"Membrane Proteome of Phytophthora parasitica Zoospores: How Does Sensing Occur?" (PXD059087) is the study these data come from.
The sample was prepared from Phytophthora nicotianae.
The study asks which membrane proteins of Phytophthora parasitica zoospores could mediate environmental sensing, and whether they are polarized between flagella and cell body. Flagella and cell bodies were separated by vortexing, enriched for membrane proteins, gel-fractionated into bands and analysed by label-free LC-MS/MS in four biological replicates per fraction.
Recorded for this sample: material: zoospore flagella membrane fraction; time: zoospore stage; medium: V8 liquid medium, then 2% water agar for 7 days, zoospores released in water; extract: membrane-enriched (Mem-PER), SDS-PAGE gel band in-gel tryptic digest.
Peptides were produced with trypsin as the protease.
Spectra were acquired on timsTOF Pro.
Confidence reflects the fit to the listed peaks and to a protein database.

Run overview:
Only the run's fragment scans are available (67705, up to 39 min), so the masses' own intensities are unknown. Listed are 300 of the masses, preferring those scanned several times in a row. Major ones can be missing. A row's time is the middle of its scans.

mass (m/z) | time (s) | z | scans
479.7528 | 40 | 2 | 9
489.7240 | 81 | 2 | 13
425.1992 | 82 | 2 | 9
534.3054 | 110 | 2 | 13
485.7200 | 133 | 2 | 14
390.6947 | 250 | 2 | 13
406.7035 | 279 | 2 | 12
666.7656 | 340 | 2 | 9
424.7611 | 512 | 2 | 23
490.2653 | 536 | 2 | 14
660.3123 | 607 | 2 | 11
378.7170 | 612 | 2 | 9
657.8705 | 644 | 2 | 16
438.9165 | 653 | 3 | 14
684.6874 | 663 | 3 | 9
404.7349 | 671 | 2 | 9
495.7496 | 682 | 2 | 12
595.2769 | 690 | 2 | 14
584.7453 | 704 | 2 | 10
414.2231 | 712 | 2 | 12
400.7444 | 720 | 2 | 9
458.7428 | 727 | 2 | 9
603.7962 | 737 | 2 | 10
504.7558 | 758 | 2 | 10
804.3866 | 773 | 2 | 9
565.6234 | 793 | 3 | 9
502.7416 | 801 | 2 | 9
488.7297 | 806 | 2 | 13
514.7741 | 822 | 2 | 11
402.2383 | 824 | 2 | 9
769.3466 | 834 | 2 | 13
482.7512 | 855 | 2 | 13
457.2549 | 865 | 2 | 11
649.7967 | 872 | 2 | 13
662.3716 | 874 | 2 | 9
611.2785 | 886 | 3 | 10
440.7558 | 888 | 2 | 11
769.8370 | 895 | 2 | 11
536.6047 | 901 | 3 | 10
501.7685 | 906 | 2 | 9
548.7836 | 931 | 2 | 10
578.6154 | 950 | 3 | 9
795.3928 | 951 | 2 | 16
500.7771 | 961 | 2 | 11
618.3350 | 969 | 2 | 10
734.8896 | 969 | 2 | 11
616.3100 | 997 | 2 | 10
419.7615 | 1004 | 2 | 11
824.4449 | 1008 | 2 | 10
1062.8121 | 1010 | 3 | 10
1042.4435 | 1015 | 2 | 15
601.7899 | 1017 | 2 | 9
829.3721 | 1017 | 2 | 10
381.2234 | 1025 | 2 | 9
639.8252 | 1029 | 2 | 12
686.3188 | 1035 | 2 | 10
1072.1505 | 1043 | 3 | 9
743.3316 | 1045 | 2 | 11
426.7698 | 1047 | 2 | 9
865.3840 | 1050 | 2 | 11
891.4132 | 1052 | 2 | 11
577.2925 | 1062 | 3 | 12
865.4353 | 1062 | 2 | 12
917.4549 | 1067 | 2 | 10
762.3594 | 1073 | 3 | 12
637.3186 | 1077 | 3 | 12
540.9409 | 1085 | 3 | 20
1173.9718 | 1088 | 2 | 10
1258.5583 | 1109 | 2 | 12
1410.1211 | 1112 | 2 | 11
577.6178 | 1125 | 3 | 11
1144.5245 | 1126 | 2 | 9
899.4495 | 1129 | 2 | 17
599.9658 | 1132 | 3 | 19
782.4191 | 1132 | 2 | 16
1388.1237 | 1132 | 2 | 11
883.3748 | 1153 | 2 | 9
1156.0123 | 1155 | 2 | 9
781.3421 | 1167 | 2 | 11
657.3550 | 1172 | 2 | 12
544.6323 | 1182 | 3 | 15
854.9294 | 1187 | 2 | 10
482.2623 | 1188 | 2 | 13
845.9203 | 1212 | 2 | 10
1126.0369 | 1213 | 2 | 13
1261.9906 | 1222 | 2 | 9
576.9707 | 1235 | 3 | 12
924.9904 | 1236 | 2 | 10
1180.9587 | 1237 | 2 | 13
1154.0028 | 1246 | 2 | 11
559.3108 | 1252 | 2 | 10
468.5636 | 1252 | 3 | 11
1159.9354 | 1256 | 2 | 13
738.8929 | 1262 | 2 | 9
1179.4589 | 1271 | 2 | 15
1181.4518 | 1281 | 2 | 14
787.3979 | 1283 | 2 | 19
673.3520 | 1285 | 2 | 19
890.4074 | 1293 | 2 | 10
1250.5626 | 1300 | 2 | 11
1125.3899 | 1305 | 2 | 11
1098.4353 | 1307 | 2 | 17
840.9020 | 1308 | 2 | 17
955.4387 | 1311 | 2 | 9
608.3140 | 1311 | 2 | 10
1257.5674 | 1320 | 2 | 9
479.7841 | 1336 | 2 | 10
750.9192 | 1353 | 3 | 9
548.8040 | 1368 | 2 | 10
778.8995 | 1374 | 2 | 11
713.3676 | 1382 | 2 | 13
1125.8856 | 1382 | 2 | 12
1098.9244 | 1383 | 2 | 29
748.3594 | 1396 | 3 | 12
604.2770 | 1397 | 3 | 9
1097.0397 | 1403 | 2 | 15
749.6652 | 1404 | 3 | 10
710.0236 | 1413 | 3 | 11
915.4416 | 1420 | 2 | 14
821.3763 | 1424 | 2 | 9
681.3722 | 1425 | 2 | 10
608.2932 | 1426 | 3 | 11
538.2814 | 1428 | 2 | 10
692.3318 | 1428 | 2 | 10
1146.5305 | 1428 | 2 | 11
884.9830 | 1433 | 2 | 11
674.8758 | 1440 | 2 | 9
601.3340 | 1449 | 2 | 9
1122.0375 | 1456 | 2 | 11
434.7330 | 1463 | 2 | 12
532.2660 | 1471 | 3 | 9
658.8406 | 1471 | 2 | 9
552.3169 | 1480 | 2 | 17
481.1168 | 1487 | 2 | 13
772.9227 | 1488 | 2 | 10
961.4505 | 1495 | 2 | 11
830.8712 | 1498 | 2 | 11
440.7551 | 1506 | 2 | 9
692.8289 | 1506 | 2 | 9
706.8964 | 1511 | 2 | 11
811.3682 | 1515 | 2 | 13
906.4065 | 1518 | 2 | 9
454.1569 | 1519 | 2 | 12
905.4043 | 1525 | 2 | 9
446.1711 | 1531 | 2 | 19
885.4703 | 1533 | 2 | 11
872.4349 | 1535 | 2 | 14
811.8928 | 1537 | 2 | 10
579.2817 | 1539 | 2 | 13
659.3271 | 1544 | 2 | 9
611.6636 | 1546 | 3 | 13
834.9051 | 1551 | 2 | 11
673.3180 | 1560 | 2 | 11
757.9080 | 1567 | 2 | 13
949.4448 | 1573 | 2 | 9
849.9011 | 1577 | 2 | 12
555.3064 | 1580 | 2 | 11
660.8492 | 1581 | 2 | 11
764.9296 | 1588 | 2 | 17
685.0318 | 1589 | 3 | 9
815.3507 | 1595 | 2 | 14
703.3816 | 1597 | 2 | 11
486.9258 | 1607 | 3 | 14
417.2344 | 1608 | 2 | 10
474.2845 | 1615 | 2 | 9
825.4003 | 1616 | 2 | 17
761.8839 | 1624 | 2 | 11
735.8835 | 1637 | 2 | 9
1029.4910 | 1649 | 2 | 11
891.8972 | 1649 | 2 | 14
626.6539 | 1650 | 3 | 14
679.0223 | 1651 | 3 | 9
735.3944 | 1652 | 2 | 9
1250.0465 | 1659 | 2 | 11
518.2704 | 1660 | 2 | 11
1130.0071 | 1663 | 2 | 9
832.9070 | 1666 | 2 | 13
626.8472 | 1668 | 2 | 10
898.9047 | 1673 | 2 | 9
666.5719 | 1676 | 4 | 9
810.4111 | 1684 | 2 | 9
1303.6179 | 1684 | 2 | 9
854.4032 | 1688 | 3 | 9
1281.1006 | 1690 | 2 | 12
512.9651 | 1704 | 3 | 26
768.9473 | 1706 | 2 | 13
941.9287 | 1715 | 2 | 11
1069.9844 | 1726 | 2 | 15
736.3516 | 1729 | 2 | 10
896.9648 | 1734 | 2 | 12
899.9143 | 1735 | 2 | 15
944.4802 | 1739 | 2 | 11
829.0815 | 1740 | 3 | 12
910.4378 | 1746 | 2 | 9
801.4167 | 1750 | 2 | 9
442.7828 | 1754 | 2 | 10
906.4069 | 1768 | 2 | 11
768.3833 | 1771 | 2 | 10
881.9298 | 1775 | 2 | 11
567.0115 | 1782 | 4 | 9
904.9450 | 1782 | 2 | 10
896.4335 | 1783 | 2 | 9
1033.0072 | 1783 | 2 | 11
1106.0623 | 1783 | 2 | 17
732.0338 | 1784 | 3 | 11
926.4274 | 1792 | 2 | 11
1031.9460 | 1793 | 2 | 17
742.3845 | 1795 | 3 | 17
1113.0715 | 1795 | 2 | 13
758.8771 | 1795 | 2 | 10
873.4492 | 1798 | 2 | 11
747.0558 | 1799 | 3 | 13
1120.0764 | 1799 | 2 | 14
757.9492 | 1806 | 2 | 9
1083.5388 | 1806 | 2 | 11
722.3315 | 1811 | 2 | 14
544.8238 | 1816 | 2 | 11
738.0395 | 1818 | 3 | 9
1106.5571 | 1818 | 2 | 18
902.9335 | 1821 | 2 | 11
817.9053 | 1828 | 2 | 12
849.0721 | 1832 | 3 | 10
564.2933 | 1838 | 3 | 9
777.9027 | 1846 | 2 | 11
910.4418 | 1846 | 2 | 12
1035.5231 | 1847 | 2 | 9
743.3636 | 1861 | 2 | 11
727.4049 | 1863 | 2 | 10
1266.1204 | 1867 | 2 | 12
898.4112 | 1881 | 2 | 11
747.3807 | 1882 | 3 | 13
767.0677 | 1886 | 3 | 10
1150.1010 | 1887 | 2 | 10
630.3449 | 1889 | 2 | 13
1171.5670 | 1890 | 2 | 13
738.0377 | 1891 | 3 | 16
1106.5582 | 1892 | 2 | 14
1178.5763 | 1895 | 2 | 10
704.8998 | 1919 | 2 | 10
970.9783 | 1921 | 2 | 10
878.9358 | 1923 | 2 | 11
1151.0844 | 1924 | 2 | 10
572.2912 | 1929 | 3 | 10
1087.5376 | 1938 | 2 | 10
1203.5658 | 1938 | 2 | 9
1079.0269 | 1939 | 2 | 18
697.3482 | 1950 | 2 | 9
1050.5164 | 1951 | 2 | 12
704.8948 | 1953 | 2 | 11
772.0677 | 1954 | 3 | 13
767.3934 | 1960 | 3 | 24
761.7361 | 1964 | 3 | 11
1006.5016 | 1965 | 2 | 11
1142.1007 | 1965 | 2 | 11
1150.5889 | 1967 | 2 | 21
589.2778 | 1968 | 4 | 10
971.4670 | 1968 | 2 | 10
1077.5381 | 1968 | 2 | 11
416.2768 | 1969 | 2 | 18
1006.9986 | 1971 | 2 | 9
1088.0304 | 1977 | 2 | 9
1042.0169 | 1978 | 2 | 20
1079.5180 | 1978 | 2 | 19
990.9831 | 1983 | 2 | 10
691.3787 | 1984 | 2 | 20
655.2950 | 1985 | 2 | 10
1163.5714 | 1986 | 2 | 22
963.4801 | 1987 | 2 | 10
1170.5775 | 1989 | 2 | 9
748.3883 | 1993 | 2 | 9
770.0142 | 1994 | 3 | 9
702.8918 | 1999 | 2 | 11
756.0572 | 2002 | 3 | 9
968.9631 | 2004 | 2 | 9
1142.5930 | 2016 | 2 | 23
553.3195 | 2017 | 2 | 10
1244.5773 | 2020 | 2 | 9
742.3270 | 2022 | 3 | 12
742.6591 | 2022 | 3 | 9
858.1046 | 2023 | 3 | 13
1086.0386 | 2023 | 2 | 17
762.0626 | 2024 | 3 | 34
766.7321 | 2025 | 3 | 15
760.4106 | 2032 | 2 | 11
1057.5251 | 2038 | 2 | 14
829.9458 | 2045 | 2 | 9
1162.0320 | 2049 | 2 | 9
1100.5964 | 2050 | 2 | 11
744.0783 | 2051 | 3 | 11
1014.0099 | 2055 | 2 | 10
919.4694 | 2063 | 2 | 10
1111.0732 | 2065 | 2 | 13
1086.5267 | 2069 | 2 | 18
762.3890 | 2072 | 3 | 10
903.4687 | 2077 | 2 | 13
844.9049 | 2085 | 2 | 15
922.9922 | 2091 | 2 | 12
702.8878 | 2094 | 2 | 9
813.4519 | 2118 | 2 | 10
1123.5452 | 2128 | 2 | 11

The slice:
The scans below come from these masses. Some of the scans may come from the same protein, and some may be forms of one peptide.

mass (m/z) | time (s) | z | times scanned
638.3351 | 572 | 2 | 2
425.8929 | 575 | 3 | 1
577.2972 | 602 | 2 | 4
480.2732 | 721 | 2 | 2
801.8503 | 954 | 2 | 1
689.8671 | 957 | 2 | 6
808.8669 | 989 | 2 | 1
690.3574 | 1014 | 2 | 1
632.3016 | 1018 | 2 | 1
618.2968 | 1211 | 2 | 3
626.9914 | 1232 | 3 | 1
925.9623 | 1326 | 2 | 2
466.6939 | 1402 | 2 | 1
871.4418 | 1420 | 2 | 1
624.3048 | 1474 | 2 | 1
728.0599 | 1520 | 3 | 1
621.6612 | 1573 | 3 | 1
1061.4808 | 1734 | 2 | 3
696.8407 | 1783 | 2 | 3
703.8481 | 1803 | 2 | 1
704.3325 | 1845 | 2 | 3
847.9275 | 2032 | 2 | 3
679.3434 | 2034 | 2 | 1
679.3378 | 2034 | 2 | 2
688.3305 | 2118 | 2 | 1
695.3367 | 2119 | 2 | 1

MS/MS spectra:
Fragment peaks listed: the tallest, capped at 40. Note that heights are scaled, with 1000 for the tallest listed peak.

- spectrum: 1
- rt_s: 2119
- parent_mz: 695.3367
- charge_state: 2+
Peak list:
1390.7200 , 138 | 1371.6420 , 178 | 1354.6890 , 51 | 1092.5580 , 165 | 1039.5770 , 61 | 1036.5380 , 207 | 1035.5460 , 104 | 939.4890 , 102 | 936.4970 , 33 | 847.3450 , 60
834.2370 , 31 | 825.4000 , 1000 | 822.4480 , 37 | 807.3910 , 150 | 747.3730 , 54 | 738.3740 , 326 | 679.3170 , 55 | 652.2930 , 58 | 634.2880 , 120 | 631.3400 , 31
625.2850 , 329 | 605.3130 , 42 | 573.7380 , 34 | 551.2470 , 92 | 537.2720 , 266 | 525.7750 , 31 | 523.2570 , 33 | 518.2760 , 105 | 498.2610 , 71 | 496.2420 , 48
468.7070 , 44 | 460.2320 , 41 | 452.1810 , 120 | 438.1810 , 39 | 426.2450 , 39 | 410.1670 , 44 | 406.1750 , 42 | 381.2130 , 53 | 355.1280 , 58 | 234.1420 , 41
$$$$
Call: (-17.03)-QGEGPLSLEDFSK - 99%
From: a variant or close relative of Amidase domain-containing protein (L915_11470, W2GJP1)
Matched peaks:
  234.1420 y2
  355.1280 b4
  381.2130 y3
  452.1810 b5
  496.2420 y4
  518.2760 y9(2+)
  625.2850 y5
  634.2880 b7-H2O
  652.2930 b7
  738.3740 y6
  747.3730 b8-H2O
  807.3910 y7-H2O
  825.4000 y7
  1035.5460 y9
  1092.5580 y10

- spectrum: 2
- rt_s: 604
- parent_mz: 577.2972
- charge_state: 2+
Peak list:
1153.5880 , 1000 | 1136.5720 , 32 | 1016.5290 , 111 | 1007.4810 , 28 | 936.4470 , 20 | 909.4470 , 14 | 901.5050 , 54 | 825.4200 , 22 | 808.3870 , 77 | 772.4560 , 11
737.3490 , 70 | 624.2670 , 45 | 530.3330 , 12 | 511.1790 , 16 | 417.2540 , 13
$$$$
Call: HDEEILAQAK - 99%
From: Amidase domain-containing protein (L915_11470, W2GJP1)
Matched peaks:
  511.1790 b4
  530.3330 y5
  624.2670 b5
  737.3490 b6
  772.4560 y7
  808.3870 b7
  901.5050 y8
  936.4470 b8
  1007.4810 b9
  1016.5290 y9
  1153.5880 parent

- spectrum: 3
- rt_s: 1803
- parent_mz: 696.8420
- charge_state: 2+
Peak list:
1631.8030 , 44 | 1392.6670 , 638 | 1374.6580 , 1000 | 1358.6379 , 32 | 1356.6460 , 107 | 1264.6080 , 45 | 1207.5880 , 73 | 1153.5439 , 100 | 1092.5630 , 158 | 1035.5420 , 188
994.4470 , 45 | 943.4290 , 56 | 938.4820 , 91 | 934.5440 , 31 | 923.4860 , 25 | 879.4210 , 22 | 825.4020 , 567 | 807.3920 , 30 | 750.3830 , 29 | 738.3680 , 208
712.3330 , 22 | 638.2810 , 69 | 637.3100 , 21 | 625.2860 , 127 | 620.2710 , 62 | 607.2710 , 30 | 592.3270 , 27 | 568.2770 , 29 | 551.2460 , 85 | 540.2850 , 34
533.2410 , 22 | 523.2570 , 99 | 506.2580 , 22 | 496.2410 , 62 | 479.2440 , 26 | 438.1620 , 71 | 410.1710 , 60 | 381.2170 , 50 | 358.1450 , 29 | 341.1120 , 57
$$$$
Call: QGDGPLSLEDFSK - 99%
From: Amidase domain-containing protein (L915_11470, W2GJP1)
Matched peaks:
  341.1120 b4-NH3
  381.2170 y3
  438.1620 b5-NH3
  496.2410 y4
  551.2460 b6-NH3
  568.2770 b6
  607.2710 y5-H2O
  625.2860 y5
  638.2810 b7-NH3
  738.3680 y6
  750.3830 b8-H2O
  807.3920 y7-H2O
  825.4020 y7
  879.4210 b9-H2O
  938.4820 y8
  994.4470 b10-H2O
  1035.5420 y9
  1092.5630 y10
  1207.5880 y11
  1264.6080 y12
  1392.6670 parent

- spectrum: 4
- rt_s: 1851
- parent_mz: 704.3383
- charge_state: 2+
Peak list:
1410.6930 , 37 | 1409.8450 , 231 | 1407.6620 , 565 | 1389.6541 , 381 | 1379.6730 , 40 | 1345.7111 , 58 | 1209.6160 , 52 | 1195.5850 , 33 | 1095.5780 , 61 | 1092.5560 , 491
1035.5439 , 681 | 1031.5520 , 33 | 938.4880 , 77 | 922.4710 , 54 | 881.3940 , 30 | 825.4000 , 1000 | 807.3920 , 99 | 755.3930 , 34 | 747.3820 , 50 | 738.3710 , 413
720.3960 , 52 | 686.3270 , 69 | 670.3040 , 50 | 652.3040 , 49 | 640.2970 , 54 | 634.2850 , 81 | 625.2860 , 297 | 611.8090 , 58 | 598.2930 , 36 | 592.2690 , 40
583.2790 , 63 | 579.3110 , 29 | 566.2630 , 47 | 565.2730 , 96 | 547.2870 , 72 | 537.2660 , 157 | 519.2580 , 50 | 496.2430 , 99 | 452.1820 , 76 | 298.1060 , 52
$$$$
Against scan 1, this peptide measures about 18.00 Da heavier. Recurring here: scan 1's y4, y5, y6, y7, y9 and y10. Shifted by that mass: that scan's b7 to 670.3040.
Call: Q(+0.98)GEGPLSLEDFSK - 98%
From: a variant or close relative of Amidase domain-containing protein (L915_11470, W2GJP1)
Matched peaks:
  298.1060 b3-H2O
  452.1820 b5-H2O
  496.2430 y4
  565.2730 b6-H2O
  583.2790 b6
  625.2860 y5
  652.3040 b7-H2O
  670.3040 b7
  738.3710 y6
  807.3920 y7-H2O
  825.4000 y7
  938.4880 y8
  1035.5439 y9
  1092.5560 y10
  1407.6620 parent

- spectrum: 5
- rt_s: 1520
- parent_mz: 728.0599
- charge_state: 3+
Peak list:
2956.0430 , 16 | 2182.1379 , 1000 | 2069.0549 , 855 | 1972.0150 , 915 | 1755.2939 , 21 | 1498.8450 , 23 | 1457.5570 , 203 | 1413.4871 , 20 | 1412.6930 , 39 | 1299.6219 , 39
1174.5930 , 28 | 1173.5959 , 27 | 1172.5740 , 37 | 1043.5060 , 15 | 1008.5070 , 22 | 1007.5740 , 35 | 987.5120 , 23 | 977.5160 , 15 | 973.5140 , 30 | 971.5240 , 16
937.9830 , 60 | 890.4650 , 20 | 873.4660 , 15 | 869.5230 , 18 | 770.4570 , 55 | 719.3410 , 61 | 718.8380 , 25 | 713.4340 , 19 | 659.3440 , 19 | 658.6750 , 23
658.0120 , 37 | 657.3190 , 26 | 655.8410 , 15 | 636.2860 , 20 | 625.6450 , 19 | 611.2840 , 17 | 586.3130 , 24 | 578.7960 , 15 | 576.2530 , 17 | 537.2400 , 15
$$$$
Call: IPPPAADC(+57.02)PSVAHVGPIAGTVR - 90%
From: Amidase domain-containing protein (L915_11470, W2GJP1)
Matched peaks:
  657.3190 b13(2+)
  658.0120 y20(3+)
  713.4340 y7
  770.4570 y8
  869.5230 y9
  937.9830 y19(2+)
  977.5160 y20-H2O(2+)
  1412.6930 b14
  1972.0150 y20
  2069.0549 y21
  2182.1379 parent

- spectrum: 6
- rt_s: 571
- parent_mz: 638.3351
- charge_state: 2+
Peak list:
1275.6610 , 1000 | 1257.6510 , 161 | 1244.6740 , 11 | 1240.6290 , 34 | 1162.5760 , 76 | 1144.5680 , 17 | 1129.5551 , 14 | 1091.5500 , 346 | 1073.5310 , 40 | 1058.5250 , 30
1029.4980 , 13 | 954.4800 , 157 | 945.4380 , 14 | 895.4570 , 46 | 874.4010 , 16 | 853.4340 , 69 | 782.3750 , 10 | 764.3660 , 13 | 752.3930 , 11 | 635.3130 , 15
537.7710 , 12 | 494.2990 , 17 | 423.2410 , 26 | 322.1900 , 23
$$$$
Call: LAHTTEELYAK - 99%
From: Amidase domain-containing protein (L915_11470, W2GJP1)
Matched peaks:
  322.1900 b3
  423.2410 b4
  494.2990 y4
  537.7710 y9-NH3(2+)
  635.3130 b6-H2O
  752.3930 y6
  764.3660 b7-H2O
  782.3750 b7
  853.4340 y7
  895.4570 b8
  954.4800 y8
  1058.5250 b9
  1073.5310 y9-H2O
  1091.5500 y9
  1129.5551 b10
  1144.5680 y10-H2O
  1162.5760 y10
  1275.6610 parent

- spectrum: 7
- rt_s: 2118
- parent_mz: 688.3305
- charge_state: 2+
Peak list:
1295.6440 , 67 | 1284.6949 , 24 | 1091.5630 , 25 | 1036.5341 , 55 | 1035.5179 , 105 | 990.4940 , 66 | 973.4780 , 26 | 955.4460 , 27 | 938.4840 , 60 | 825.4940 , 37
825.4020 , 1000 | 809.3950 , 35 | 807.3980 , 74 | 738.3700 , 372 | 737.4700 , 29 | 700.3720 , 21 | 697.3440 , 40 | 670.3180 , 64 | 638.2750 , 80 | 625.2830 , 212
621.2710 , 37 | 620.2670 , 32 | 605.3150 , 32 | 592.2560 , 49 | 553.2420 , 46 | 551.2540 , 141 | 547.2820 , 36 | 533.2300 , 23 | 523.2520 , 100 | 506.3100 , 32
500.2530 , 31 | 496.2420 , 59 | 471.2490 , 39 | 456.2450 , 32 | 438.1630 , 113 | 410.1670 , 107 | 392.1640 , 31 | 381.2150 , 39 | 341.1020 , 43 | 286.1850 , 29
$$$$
Relative to scan 3, the neutral mass is about 17.02 Da lighter. The peaks in common include scan 3's y3, y4, y5, y6, y7 and y8. Moved by the same mass: scan 3's b6 to 551.2540.
Call: (-17.03)-QGDGPLSLEDFSK - 99%
From: Amidase domain-containing protein (L915_11470, W2GJP1)
Matched peaks:
  381.2150 y3
  410.1670 a5
  438.1630 b5
  496.2420 y4
  523.2520 a6
  551.2540 b6
  620.2670 b7-H2O
  625.2830 y5
  638.2750 b7
  738.3700 y6
  807.3980 y7-H2O
  825.4020 y7
  938.4840 y8

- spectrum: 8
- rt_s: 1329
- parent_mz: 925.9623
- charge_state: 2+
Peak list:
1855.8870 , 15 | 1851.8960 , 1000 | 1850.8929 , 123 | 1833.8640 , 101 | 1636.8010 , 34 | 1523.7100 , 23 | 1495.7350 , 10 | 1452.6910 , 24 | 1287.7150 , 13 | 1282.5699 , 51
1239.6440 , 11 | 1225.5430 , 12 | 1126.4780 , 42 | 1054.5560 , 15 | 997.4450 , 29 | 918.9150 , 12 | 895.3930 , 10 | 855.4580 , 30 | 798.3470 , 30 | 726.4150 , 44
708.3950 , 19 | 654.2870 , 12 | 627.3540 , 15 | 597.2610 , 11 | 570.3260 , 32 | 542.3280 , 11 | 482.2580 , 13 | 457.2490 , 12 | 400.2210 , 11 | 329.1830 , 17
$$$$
Call: LQAAAYQIAC(+57.02)QTNVDGK - 60%
From: Glycosyl hydrolase (AM587_10012079, A0A0W8DWM2), if the peptide is right
Matched peaks:
  400.2210 y4-H2O

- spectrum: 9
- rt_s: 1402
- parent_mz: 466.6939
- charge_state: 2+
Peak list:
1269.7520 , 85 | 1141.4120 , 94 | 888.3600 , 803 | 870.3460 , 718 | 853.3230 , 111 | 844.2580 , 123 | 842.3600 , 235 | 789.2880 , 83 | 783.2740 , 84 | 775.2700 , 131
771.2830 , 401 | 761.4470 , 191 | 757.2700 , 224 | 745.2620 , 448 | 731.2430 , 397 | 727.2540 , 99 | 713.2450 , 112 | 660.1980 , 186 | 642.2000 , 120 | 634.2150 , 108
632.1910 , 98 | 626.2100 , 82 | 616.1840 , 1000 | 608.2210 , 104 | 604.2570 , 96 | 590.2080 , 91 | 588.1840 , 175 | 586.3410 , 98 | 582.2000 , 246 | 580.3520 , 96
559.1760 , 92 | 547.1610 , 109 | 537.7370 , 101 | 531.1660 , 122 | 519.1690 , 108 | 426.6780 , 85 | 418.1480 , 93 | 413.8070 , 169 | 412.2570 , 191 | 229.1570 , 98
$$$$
Call: unidentified

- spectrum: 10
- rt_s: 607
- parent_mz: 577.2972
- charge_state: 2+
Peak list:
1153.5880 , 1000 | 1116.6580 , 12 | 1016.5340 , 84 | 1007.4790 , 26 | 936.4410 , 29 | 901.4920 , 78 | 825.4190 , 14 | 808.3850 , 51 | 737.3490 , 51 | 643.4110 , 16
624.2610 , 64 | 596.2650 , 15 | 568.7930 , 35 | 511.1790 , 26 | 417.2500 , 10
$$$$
Same precursor as scan 2 and at about the same time. The peaks in common include that scan's b4, b5, b6, b7, b8, b9, y8 and y9.
Call: HDEEILAQAK - 99%
From: Amidase domain-containing protein (L915_11470, W2GJP1)
Matched peaks:
  417.2500 y4
  511.1790 b4
  568.7930 parent-NH3(2+)
  596.2650 a5
  624.2610 b5
  643.4110 y6
  737.3490 b6
  808.3850 b7
  901.4920 y8
  936.4410 b8
  1007.4790 b9
  1016.5340 y9
  1153.5880 parent

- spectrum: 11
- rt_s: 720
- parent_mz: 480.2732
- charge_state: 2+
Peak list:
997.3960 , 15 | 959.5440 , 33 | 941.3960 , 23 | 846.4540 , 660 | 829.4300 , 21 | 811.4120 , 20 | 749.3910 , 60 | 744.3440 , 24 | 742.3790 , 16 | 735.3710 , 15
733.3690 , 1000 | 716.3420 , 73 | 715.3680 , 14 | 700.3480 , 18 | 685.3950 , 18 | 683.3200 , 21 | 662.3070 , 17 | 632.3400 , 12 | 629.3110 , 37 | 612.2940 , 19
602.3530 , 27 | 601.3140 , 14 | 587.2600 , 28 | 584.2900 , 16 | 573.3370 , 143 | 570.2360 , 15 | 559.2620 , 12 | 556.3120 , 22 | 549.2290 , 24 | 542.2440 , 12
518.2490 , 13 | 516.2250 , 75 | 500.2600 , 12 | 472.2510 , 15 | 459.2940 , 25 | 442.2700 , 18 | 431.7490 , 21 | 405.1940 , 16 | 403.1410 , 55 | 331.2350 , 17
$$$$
Call: ILC(+57.02)NQLAK - 98%
From: Amidase domain-containing protein (L915_11470, W2GJP1)
Matched peaks:
  331.2350 y3
  403.1410 int(C(+57.02)NQ)
  442.2700 y4-NH3
  459.2940 y4
  516.2250 int(LC(+57.02)NQ)
  556.3120 y5-NH3
  573.3370 y5
  601.3140 a5
  629.3110 b5
  716.3420 y6-NH3
  733.3690 y6
  829.4300 y7-NH3
  846.4540 y7
  959.5440 parent

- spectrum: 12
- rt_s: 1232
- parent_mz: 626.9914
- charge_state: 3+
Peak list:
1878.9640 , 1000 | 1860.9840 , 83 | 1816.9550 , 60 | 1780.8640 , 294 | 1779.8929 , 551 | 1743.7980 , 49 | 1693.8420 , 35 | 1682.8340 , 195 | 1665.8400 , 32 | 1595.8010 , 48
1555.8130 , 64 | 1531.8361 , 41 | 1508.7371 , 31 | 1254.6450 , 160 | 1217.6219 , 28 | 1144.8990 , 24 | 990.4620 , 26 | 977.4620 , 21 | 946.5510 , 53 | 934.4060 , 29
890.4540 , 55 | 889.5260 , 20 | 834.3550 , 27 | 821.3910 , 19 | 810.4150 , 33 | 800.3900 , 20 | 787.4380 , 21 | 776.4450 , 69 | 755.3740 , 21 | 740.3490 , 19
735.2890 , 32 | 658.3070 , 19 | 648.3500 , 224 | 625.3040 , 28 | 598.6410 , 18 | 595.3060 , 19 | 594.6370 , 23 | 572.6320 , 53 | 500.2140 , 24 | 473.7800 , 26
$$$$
Call: VPSSM(+15.99)C(+57.02)GVVGIKPTFQR - 99%
From: Amidase domain-containing protein (L915_11470, W2GJP1)
Matched peaks:
  473.7800 y8(2+)
  500.2140 b5-H2O
  648.3500 y5
  735.2890 b7
  776.4450 y6
  834.3550 b8
  889.5260 y7
  890.4540 y16(2+)
  946.5510 y8
  1595.8010 y14
  1665.8400 y15-NH3
  1682.8340 y15
  1779.8929 y16
  1878.9640 parent

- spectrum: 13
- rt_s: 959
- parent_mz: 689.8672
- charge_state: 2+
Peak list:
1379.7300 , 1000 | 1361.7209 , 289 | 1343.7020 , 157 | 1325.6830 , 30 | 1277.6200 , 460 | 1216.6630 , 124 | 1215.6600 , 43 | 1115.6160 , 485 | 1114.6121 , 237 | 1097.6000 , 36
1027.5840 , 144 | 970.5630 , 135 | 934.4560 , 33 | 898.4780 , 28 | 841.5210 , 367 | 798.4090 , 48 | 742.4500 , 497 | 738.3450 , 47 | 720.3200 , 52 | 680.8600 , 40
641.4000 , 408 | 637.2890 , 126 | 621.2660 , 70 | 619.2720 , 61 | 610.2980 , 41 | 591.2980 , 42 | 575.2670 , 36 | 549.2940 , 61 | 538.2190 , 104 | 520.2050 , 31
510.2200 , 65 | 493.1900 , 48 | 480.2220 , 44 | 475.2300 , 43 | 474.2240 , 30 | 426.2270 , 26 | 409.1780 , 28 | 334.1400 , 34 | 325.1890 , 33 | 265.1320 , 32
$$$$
Call: YTSGEVTPVQVAK - 99%
From: Amidase domain-containing protein (L915_11470, W2GJP1)
Matched peaks:
  325.1890 int(PVQ)
  334.1400 b3-H2O
  409.1780 b4
  510.2200 a5
  520.2050 b5-H2O
  538.2190 b5
  549.2940 y11-NH3(2+)
  619.2720 b6-H2O
  637.2890 b6
  641.4000 y6
  680.8600 parent-H2O(2+)
  720.3200 b7-H2O
  738.3450 b7
  742.4500 y7
  841.5210 y8
  934.4560 b9
  970.5630 y9
  1027.5840 y10
  1097.6000 y11-NH3
  1114.6121 y11
  1215.6600 y12

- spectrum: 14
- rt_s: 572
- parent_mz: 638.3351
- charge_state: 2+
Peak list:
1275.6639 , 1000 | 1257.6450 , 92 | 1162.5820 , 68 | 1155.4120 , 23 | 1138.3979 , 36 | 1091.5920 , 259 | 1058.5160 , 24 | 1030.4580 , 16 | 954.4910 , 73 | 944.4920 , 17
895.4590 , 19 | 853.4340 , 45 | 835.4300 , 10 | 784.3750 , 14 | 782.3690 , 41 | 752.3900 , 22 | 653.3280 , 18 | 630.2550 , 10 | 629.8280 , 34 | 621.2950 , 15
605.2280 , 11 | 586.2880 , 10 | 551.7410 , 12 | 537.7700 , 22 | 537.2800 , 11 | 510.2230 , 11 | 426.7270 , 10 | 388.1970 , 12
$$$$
Same precursor as scan 6 and at about the same time. Recurring here: scan 6's b7, b8, b9, y6, y7, y8 and y10.
Call: LAHTTEELYAK - 99%
From: Amidase domain-containing protein (L915_11470, W2GJP1)
Matched peaks:
  537.2800 y9-H2O(2+)
  537.7700 y9-NH3(2+)
  629.8280 parent-NH3(2+)
  653.3280 b6
  752.3900 y6
  782.3690 b7
  835.4300 y7-H2O
  853.4340 y7
  895.4590 b8
  954.4910 y8
  1058.5160 b9
  1162.5820 y10
  1275.6639 parent

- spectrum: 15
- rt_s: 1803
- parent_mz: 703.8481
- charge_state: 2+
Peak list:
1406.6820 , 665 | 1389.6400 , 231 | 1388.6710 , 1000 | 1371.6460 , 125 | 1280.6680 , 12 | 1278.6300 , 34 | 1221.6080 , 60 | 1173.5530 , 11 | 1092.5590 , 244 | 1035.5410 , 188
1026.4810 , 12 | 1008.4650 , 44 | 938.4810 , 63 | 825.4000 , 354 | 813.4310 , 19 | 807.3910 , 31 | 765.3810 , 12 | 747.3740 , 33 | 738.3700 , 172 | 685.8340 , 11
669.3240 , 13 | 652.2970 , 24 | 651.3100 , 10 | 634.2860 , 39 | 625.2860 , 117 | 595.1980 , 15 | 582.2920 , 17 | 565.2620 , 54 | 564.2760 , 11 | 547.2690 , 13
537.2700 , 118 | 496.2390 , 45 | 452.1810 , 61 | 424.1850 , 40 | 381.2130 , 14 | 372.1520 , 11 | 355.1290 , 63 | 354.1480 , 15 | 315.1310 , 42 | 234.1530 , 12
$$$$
Compared with scan 4, this peptide measures about 0.98 Da lighter. Recurring here: scan 4's y4, y5, y6, y7, y8, y9 and y10. Shifted by that mass: scan 4's b6 to 582.2920, b7 to 669.3240.
Call: QGEGPLSLEDFSK - 99%
From: a variant or close relative of Amidase domain-containing protein (L915_11470, W2GJP1)
Matched peaks:
  315.1310 b3
  355.1290 b4-NH3
  372.1520 b4
  381.2130 y3
  452.1810 b5-NH3
  496.2390 y4
  564.2760 b6-H2O
  565.2620 b6-NH3
  582.2920 b6
  625.2860 y5
  651.3100 b7-H2O
  652.2970 b7-NH3
  669.3240 b7
  738.3700 y6
  765.3810 b8-NH3
  807.3910 y7-H2O
  825.4000 y7
  938.4810 y8
  1008.4650 b10-H2O
  1026.4810 b10
  1035.5410 y9
  1092.5590 y10
  1173.5530 b11
  1221.6080 y11
  1278.6300 y12
  1406.6820 parent

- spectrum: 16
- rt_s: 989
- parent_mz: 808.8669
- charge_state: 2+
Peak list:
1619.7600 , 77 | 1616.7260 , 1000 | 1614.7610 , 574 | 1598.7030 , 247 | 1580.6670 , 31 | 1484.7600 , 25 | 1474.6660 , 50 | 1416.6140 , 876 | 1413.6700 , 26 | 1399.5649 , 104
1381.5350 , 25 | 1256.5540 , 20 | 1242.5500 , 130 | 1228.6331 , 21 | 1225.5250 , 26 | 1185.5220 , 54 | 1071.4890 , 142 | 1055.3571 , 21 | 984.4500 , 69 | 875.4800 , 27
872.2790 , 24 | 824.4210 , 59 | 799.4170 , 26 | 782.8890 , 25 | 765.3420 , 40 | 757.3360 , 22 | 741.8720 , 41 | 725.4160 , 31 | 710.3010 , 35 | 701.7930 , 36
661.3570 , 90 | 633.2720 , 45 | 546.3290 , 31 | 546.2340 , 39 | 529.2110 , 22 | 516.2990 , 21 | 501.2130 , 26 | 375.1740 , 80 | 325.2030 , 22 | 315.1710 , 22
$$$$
Call: SLC(+71.04)GNSC(+57.02)YDTLNAK - 90%
From: Glycosyl hydrolase (AM587_10012079, A0A0W8DWM2)
Matched peaks:
  315.1710 y3-NH3
  375.1740 b3
  529.2110 b5-NH3
  546.2340 b5
  546.3290 y5
  633.2720 b6
  661.3570 y6
  765.3420 y13(2+)
  824.4210 y7
  984.4500 y8
  1071.4890 y9
  1185.5220 y10
  1225.5250 y11-NH3
  1242.5500 y11
  1381.5350 b12-H2O
  1399.5649 b12
  1416.6140 y12
  1616.7260 parent

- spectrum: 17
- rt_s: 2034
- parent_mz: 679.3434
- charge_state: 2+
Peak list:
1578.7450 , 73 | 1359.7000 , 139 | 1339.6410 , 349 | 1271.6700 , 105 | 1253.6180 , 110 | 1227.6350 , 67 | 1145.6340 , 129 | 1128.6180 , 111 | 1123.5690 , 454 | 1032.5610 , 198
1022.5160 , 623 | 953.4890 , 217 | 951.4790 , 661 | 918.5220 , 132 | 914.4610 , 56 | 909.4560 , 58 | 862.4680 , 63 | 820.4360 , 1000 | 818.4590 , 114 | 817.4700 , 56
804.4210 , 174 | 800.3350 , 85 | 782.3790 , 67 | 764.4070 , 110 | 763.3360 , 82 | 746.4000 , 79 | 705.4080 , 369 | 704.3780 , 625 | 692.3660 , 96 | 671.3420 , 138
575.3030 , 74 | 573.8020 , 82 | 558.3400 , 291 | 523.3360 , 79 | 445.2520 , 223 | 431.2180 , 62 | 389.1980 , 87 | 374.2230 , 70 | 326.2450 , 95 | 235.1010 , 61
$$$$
Call: SFTAMDFLAAQR - 90%
From: Amidase domain-containing protein (L915_11470, W2GJP1)
Matched peaks:
  445.2520 y4
  558.3400 y5
  705.4080 y6
  800.3350 b7
  820.4360 y7
  951.4790 y8
  1022.5160 y9
  1123.5690 y10
  1253.6180 y11-NH3

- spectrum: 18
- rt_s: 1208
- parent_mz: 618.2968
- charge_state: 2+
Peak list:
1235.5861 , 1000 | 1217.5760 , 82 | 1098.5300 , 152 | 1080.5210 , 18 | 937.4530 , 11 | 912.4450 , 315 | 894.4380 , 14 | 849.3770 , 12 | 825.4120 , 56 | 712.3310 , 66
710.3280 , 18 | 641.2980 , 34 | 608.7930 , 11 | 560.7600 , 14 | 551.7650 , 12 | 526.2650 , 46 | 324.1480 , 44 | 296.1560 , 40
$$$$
Call: HWSIADYTSR - 99%
From: Amidase domain-containing protein (L915_11470, W2GJP1)
Matched peaks:
  296.1560 a2
  324.1480 b2
  526.2650 y4
  641.2980 y5
  710.3280 b6
  712.3310 y6
  825.4120 y7
  894.4380 y8-H2O
  912.4450 y8
  1080.5210 y9-H2O
  1098.5300 y9
  1235.5861 parent

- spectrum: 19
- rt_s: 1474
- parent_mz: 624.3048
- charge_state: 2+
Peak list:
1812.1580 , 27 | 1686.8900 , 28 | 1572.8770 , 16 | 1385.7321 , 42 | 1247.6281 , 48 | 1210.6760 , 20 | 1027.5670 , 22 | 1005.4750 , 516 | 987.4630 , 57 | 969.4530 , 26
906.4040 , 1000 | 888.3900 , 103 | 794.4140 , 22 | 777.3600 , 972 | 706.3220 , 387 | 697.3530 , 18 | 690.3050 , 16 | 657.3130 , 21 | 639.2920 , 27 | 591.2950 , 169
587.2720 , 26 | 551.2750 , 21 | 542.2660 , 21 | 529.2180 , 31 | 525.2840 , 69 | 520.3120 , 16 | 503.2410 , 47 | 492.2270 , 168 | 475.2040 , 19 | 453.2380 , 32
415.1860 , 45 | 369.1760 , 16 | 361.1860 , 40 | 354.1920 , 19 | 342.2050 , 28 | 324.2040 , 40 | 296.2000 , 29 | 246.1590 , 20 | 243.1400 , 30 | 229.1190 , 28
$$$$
Call: ELVEADVMDAR - 99%
From: Glycosyl hydrolase (AM587_10012079, A0A0W8DWM2)
Matched peaks:
  229.1190 int(VE)
  246.1590 y2
  342.2050 b3
  361.1860 y3
  415.1860 int(VEAD)
  453.2380 b4-H2O
  475.2040 y4-NH3
  492.2270 y4
  503.2410 y9(2+)
  551.2750 y10-NH3(2+)
  591.2950 y5
  657.3130 b6
  706.3220 y6
  777.3600 y7
  888.3900 y8-H2O
  906.4040 y8
  987.4630 y9-H2O
  1005.4750 y9

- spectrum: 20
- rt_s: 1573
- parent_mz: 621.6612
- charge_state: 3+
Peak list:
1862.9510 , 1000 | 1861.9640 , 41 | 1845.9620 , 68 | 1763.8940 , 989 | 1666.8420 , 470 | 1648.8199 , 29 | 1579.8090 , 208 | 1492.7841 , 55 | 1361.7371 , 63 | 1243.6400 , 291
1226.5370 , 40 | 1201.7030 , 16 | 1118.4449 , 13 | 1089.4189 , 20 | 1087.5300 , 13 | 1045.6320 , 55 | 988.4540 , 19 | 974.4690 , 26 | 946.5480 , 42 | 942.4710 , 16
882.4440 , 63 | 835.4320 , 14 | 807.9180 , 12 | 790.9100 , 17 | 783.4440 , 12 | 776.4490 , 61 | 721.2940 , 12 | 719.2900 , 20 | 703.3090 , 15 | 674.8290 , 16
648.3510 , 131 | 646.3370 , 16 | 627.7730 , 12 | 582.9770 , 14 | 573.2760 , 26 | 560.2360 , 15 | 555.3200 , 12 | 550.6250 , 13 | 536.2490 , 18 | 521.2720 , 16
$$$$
Relative to scan 12, this peptide measures about 15.99 Da lighter. The peaks in common include that scan's y5, y6 and y8. Shifted by that mass, divided by the ion's charge: that scan's b7 to 719.2900, y14 to 1579.8090, y15 to 1666.8420, y16 to 1763.8940, y16(2+) to 882.4440.
Call: VPSSMC(+57.02)GVVGIKPTFQR - 99%
From: Amidase domain-containing protein (L915_11470, W2GJP1)
Matched peaks:
  648.3510 y5
  719.2900 b7
  776.4490 y6
  882.4440 y16(2+)
  946.5480 y8
  1045.6320 y9
  1087.5300 b11
  1201.7030 y11
  1361.7371 y12
  1492.7841 y13
  1579.8090 y14
  1648.8199 y15-H2O
  1666.8420 y15
  1763.8940 y16

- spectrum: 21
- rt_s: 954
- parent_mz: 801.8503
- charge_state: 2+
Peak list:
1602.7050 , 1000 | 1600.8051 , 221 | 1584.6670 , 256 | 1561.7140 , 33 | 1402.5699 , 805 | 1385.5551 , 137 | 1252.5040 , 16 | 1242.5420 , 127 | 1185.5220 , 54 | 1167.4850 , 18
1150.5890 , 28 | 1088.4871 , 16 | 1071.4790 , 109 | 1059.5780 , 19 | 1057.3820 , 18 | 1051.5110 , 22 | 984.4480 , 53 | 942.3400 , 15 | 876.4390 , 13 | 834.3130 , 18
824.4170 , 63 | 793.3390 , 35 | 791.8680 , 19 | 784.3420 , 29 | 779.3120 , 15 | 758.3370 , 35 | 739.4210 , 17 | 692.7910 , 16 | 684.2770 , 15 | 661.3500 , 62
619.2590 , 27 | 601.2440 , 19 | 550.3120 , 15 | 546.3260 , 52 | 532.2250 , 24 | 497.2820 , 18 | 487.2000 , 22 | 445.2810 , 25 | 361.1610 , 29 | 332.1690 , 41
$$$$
Against scan 16, the neutral mass is about 14.03 Da lighter. Recurring here: that scan's y5, y6, y7, y8, y9, y10 and y11. Moved by the same mass, divided by the ion's charge: that scan's b12 to 1385.5551, y12 to 1402.5699, y13(2+) to 758.3370.
Call: SLC(+57.02)GNSC(+57.02)YDTLNAK - 99%
From: Glycosyl hydrolase (AM587_10012079, A0A0W8DWM2)
Matched peaks:
  361.1610 b3
  445.2810 y4
  532.2250 b5
  546.3260 y5
  601.2440 b6-H2O
  619.2590 b6
  661.3500 y6
  692.7910 y12-H2O(2+)
  758.3370 y13(2+)
  793.3390 parent-NH3(2+)
  824.4170 y7
  942.3400 b8
  984.4480 y8
  1057.3820 b9
  1071.4790 y9
  1185.5220 y10
  1242.5420 y11
  1385.5551 b12
  1402.5699 y12

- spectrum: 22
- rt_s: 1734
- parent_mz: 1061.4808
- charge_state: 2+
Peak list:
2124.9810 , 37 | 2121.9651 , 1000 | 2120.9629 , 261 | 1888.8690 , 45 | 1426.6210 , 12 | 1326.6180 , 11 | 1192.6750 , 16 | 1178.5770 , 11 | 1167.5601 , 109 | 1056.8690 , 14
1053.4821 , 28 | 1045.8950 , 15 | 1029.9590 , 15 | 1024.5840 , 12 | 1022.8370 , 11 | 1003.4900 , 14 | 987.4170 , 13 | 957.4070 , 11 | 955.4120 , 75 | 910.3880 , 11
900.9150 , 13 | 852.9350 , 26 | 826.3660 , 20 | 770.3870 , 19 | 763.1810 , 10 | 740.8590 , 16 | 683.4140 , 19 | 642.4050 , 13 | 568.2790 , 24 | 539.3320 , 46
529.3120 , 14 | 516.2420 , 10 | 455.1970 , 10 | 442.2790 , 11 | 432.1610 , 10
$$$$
Call: SFLGYEEEPATEDDPPVAR - 90%
From: Amidase domain-containing protein (L915_11470, W2GJP1)
Matched peaks:
  442.2790 y4
  539.3320 y5
  568.2790 b5
  826.3660 b7
  955.4120 b8
  1053.4821 y10-NH3
  1167.5601 y11
  2121.9651 parent

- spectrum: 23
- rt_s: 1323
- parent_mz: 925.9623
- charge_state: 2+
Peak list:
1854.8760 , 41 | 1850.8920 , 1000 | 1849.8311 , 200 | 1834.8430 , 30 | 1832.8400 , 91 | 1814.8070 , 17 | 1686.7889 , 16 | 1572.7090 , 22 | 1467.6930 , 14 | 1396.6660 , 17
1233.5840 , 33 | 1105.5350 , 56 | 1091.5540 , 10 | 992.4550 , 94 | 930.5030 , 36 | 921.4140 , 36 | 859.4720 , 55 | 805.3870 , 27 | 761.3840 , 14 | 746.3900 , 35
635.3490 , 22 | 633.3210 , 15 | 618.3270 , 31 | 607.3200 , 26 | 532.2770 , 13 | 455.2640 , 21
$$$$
Call: LQAAAYQIAC(+57.02)QTNVDGK - 99%
From: Glycosyl hydrolase (AM587_10012079, A0A0W8DWM2)
Matched peaks:
  455.2640 b5
  532.2770 y5
  618.3270 b6
  633.3210 y6
  746.3900 b7
  761.3840 y7
  805.3870 y15(2+)
  859.4720 b8
  921.4140 y8
  930.5030 b9
  992.4550 y9
  1105.5350 y10
  1233.5840 y11
  1396.6660 y12
  1467.6930 y13
  1686.7889 b16-H2O

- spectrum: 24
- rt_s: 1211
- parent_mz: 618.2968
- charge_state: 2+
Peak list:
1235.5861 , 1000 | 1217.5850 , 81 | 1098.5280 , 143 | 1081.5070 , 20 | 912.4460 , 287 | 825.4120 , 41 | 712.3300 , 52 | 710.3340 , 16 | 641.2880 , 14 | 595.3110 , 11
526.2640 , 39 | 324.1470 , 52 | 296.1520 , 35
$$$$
Same precursor as scan 18 and at about the same time. Shared peaks include scan 18's b2, b6, y4, y5, y6, y7, y8 and y9.
Call: HWSIADYTSR - 99%
From: Amidase domain-containing protein (L915_11470, W2GJP1)
Matched peaks:
  296.1520 a2
  324.1470 b2
  526.2640 y4
  641.2880 y5
  710.3340 b6
  712.3300 y6
  825.4120 y7
  912.4460 y8
  1081.5070 y9-NH3
  1098.5280 y9
  1235.5861 parent

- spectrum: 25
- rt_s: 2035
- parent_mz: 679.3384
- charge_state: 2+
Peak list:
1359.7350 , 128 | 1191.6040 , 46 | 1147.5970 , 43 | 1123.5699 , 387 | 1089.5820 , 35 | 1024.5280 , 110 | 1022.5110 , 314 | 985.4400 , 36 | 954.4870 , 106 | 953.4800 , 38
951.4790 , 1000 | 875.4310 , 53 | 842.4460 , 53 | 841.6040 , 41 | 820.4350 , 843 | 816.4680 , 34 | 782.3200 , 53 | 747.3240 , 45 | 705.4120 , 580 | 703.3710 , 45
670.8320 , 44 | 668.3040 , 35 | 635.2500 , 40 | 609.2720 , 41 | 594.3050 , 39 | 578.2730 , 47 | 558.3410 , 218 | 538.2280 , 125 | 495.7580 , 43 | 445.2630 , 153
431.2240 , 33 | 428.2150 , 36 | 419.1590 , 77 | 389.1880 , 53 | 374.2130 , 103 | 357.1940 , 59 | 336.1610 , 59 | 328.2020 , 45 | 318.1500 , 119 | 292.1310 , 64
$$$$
The same precursor as scan 17 and at about the same time. Shared peaks include that scan's y4, y5, y6, y7, y8, y9 and y10.
Call: SFTAMDFLAAQR - 99%
From: Amidase domain-containing protein (L915_11470, W2GJP1)
Matched peaks:
  318.1500 b3-H2O
  336.1610 b3
  357.1940 y3-NH3
  374.2130 y3
  389.1880 b4-H2O
  445.2630 y4
  538.2280 b5
  558.3410 y5
  635.2500 b6-H2O
  670.8320 parent-NH3(2+)
  705.4120 y6
  782.3200 b7-H2O
  820.4350 y7
  951.4790 y8
  1022.5110 y9
  1123.5699 y10

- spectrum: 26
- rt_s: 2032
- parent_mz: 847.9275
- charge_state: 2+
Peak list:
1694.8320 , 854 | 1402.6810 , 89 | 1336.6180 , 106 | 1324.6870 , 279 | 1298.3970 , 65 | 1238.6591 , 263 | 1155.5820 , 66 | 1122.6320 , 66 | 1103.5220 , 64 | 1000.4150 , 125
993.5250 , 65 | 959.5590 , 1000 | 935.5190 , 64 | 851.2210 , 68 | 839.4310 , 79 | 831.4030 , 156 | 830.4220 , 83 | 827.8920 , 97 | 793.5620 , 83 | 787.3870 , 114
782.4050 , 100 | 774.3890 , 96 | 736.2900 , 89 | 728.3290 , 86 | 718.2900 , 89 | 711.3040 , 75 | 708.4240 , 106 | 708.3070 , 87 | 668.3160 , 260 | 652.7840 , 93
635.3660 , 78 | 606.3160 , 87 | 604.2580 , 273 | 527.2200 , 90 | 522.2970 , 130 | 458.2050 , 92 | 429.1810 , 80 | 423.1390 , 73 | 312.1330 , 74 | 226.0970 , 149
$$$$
Call: NQQSDYPLNLFVEK - 90%
From: Amidase domain-containing protein (L915_11470, W2GJP1)
Matched peaks:
  458.2050 b4
  522.2970 y4
  635.3660 y5
  718.2900 b6-H2O
  736.2900 b6
  782.4050 y13-NH3(2+)
  839.4310 parent-NH3(2+)
  959.5590 y8
  1122.6320 y9
  1324.6870 y11
  1402.6810 b12-NH3

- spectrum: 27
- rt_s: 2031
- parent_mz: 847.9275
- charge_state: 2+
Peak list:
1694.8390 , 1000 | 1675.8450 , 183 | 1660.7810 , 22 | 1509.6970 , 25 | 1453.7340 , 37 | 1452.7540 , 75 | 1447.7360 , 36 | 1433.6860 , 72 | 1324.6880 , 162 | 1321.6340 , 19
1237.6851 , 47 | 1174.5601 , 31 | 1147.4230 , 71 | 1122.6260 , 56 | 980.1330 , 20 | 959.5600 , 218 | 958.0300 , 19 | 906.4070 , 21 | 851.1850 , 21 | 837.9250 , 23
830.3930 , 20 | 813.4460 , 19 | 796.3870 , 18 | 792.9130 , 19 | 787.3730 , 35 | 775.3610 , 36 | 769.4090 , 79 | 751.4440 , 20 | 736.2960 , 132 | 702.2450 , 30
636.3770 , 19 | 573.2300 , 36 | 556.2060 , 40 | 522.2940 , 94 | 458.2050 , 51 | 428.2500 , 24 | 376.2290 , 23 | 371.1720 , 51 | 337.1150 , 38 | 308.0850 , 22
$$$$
The same precursor as scan 26 and at about the same time. Recurring here: that scan's b4, b6, y4, y8, y9 and y11.
Call: NQQSDYPLNLFVEK - 90%
From: Amidase domain-containing protein (L915_11470, W2GJP1)
Matched peaks:
  371.1720 b3
  458.2050 b4
  522.2940 y4
  556.2060 b5-NH3
  573.2300 b5
  736.2960 b6
  959.5600 y8
  1122.6260 y9
  1324.6880 y11
  1452.7540 y12

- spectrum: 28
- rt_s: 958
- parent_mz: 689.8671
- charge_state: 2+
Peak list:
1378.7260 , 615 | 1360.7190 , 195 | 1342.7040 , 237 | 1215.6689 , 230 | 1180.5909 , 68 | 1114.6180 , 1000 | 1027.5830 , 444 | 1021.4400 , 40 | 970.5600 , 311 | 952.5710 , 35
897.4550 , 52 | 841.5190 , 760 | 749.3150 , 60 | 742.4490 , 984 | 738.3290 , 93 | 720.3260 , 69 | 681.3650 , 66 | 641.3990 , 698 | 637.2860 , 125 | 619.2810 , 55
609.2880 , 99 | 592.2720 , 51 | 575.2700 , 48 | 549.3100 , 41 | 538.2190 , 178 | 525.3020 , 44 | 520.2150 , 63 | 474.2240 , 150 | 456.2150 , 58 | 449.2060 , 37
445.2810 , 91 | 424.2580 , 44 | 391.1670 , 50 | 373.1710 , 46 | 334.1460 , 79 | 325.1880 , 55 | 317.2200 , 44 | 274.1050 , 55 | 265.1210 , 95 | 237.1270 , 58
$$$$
Same precursor as scan 13 and at about the same time. Recurring here: scan 13's b7, y6, y7, y8, y9, y10, y11 and y12.
Call: YTSGEVTPVQVAK - 99%
From: Amidase domain-containing protein (L915_11470, W2GJP1)
Matched peaks:
  237.1270 a2
  265.1210 b2
  274.1050 int(SGE)
  317.2200 y3
  325.1880 int(PVQ)
  334.1460 b3-H2O
  373.1710 int(SGEV)
  391.1670 b4-H2O
  424.2580 int(PVQV)
  445.2810 y4
  538.2190 b5
  609.2880 a6
  619.2810 b6-H2O
  637.2860 b6
  641.3990 y6
  720.3260 b7-H2O
  738.3290 b7
  742.4490 y7
  841.5190 y8
  970.5600 y9
  1027.5830 y10
  1114.6180 y11
  1215.6689 y12
  1378.7260 parent

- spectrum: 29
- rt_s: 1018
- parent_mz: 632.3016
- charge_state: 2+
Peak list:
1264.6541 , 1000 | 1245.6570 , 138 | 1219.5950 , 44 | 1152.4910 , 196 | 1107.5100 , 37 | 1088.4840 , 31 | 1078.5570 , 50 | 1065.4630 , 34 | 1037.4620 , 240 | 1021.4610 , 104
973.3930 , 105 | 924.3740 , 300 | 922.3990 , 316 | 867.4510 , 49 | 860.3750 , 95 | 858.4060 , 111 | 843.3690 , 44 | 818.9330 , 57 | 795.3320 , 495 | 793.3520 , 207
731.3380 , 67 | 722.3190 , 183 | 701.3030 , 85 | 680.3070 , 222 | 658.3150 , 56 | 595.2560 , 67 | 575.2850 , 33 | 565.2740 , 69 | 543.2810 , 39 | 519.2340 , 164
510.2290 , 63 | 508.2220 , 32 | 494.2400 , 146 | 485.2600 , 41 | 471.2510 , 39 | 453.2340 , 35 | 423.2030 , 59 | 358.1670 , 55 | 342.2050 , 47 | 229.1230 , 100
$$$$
Compared with scan 19, this peptide measures about 15.99 Da heavier. The peaks in common include scan 19's b3. Shifted by that mass: that scan's y4 to 508.2220, y6 to 722.3190, y7 to 793.3520, y8 to 922.3990, y9 to 1021.4610.
Call: ELVEADVM(+15.99)DAR - 99%
From: Glycosyl hydrolase (AM587_10012079, A0A0W8DWM2)
Matched peaks:
  342.2050 b3
  453.2340 b4-H2O
  471.2510 b4
  508.2220 y4
  722.3190 y6
  793.3520 y7
  858.4060 y8-CH4SO
  922.3990 y8
  1021.4610 y9
Probable second peptide in the scan: IDLEDDAAM(+15.99)TR, 2+, precursor 633.29. Ions: y3 423.2030, y4 494.2400, y6 680.3070, b6 701.3030, y7 795.3320, y8 924.3740, y9 1037.4620, y10 1152.4910

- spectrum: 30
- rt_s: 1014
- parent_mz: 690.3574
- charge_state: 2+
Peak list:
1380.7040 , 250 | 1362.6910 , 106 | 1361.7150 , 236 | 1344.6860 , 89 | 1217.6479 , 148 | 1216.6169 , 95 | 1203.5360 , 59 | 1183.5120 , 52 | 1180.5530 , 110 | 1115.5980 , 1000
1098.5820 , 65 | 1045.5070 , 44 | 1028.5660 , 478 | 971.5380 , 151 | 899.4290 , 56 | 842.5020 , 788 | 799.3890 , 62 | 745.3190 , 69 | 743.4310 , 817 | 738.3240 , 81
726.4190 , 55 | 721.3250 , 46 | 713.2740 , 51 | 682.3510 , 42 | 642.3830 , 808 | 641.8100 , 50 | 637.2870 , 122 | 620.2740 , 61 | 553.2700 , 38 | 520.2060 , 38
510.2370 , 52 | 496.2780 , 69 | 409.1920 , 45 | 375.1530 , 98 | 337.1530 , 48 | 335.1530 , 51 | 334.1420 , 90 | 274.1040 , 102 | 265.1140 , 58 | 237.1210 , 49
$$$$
Compared with scan 13, this peptide measures about 0.98 Da heavier. The peaks in common include scan 13's b6. Moved by the same mass: that scan's y6 to 642.3830, y7 to 743.4310, y8 to 842.5020, y9 to 971.5380, y10 to 1028.5660.
Call: YTSGEVTPVQ(+0.98)VAK - 90%
From: Amidase domain-containing protein (L915_11470, W2GJP1)
Matched peaks:
  237.1210 a2
  265.1140 b2
  274.1040 int(SGE)
  334.1420 b3-H2O
  375.1530 int(TSGE)
  496.2780 int(PVQ(+0.98)VA)
  520.2060 b5-H2O
  637.2870 b6
  642.3830 y6
  738.3240 b7
  743.4310 y7
  842.5020 y8
  971.5380 y9
  1028.5660 y10
  1098.5820 y11-NH3
  1115.5980 y11

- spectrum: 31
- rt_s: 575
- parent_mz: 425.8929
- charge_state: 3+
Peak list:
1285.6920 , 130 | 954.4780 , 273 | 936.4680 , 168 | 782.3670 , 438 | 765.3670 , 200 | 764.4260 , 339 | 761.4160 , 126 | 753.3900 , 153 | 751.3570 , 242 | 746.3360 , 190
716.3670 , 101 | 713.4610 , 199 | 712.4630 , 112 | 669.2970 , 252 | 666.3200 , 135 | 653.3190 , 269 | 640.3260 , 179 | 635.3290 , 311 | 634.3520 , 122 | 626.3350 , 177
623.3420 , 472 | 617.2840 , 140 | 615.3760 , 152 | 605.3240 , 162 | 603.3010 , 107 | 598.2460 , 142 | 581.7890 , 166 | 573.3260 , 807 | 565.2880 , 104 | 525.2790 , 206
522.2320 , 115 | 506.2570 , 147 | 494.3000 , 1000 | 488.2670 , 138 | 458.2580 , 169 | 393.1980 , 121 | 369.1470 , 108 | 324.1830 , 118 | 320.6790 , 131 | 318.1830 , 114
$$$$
The same neutral mass as scan 6, in a different charge state and at about the same time. Recurring here: that scan's b7, y4 and y8.
Call: LAHTTEELYAK - 98%
From: Amidase domain-containing protein (L915_11470, W2GJP1)
Matched peaks:
  494.3000 y4
  565.2880 b10(2+)
  581.7890 y10(2+)
  605.3240 y5-H2O
  623.3420 y5
  653.3190 b6
  782.3670 b7
  936.4680 y8-H2O
  954.4780 y8

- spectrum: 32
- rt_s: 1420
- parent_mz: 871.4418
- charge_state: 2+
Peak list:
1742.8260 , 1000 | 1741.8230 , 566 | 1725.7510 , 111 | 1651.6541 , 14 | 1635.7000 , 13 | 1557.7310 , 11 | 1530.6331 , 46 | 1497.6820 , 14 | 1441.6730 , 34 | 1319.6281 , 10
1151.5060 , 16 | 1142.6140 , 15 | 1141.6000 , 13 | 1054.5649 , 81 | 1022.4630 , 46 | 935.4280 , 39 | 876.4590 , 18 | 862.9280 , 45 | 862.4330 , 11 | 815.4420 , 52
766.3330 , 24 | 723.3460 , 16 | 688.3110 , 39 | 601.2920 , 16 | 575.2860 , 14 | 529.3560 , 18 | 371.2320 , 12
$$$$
Call: VSIADDSPAAGNDAAIVR - 90%
From: Fibronectin type-III domain-containing protein (L915_06008, W2H4L8)
Matched peaks:
  371.2320 b4
  529.3560 y5
  601.2920 b6
  688.3110 b7
  815.4420 y8
  862.4330 parent-H2O(2+)
  862.9280 parent-NH3(2+)
  1054.5649 y11
  1141.6000 y12

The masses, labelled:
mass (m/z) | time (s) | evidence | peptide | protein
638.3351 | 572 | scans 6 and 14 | LAHTTEELYAK | Amidase domain-containing protein (W2GJP1)
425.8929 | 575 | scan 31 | LAHTTEELYAK | Amidase domain-containing protein (W2GJP1)
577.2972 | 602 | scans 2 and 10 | HDEEILAQAK | Amidase domain-containing protein (W2GJP1)
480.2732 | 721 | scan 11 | ILC(+57.02)NQLAK | Amidase domain-containing protein (W2GJP1)
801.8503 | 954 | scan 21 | SLC(+57.02)GNSC(+57.02)YDTLNAK | Glycosyl hydrolase (A0A0W8DWM2)
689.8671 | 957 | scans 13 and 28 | YTSGEVTPVQVAK | Amidase domain-containing protein (W2GJP1)
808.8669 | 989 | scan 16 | SLC(+71.04)GNSC(+57.02)YDTLNAK | Glycosyl hydrolase (A0A0W8DWM2)
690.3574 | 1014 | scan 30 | YTSGEVTPVQ(+0.98)VAK | Amidase domain-containing protein (W2GJP1)
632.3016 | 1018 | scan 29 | ELVEADVM(+15.99)DAR | Glycosyl hydrolase (A0A0W8DWM2)
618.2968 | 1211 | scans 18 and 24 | HWSIADYTSR | Amidase domain-containing protein (W2GJP1)
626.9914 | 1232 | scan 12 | VPSSM(+15.99)C(+57.02)GVVGIKPTFQR | Amidase domain-containing protein (W2GJP1)
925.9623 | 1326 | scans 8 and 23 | LQAAAYQIAC(+57.02)QTNVDGK | Glycosyl hydrolase (A0A0W8DWM2)
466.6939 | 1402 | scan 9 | unlabelled | -
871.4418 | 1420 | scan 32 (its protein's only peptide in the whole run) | VSIADDSPAAGNDAAIVR | Fibronectin type-III domain-containing protein (W2H4L8) (rests on one peptide)
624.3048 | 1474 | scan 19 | ELVEADVMDAR | Glycosyl hydrolase (A0A0W8DWM2)
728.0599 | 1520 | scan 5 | IPPPAADC(+57.02)PSVAHVGPIAGTVR | Amidase domain-containing protein (W2GJP1)
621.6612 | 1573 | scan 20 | VPSSMC(+57.02)GVVGIKPTFQR | Amidase domain-containing protein (W2GJP1)
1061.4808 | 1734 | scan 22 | SFLGYEEEPATEDDPPVAR | Amidase domain-containing protein (W2GJP1)
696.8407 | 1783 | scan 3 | QGDGPLSLEDFSK | Amidase domain-containing protein (W2GJP1)
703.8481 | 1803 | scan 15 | QGEGPLSLEDFSK | a variant or close relative of Amidase domain-containing protein (W2GJP1)
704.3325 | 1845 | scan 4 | Q(+0.98)GEGPLSLEDFSK | a variant or close relative of Amidase domain-containing protein (W2GJP1)
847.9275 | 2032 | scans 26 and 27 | NQQSDYPLNLFVEK | Amidase domain-containing protein (W2GJP1)
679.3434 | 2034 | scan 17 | SFTAMDFLAAQR | Amidase domain-containing protein (W2GJP1)
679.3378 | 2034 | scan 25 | SFTAMDFLAAQR | Amidase domain-containing protein (W2GJP1)
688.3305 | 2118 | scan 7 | (-17.03)-QGDGPLSLEDFSK | Amidase domain-containing protein (W2GJP1)
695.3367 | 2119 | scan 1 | (-17.03)-QGEGPLSLEDFSK | a variant or close relative of Amidase domain-containing protein (W2GJP1)

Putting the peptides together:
- Scans 1, 2, 3, 4, 5, 6, 7, 10, 11, 12, 13, 14, 15, 17, 18, 20, 22, 24, 25, 26, 27, 28, 30 and 31: 12 peptides of Amidase domain-containing protein (L915_11470, W2GJP1) or of its close relatives.
- Scans 16, 19, 21, 23 and 29: 3 peptides of Glycosyl hydrolase (AM587_10012079, A0A0W8DWM2). These scans cover residues 45-55, 62-75 and 98-114 of its 884 residues. Scan 8 may belong here too.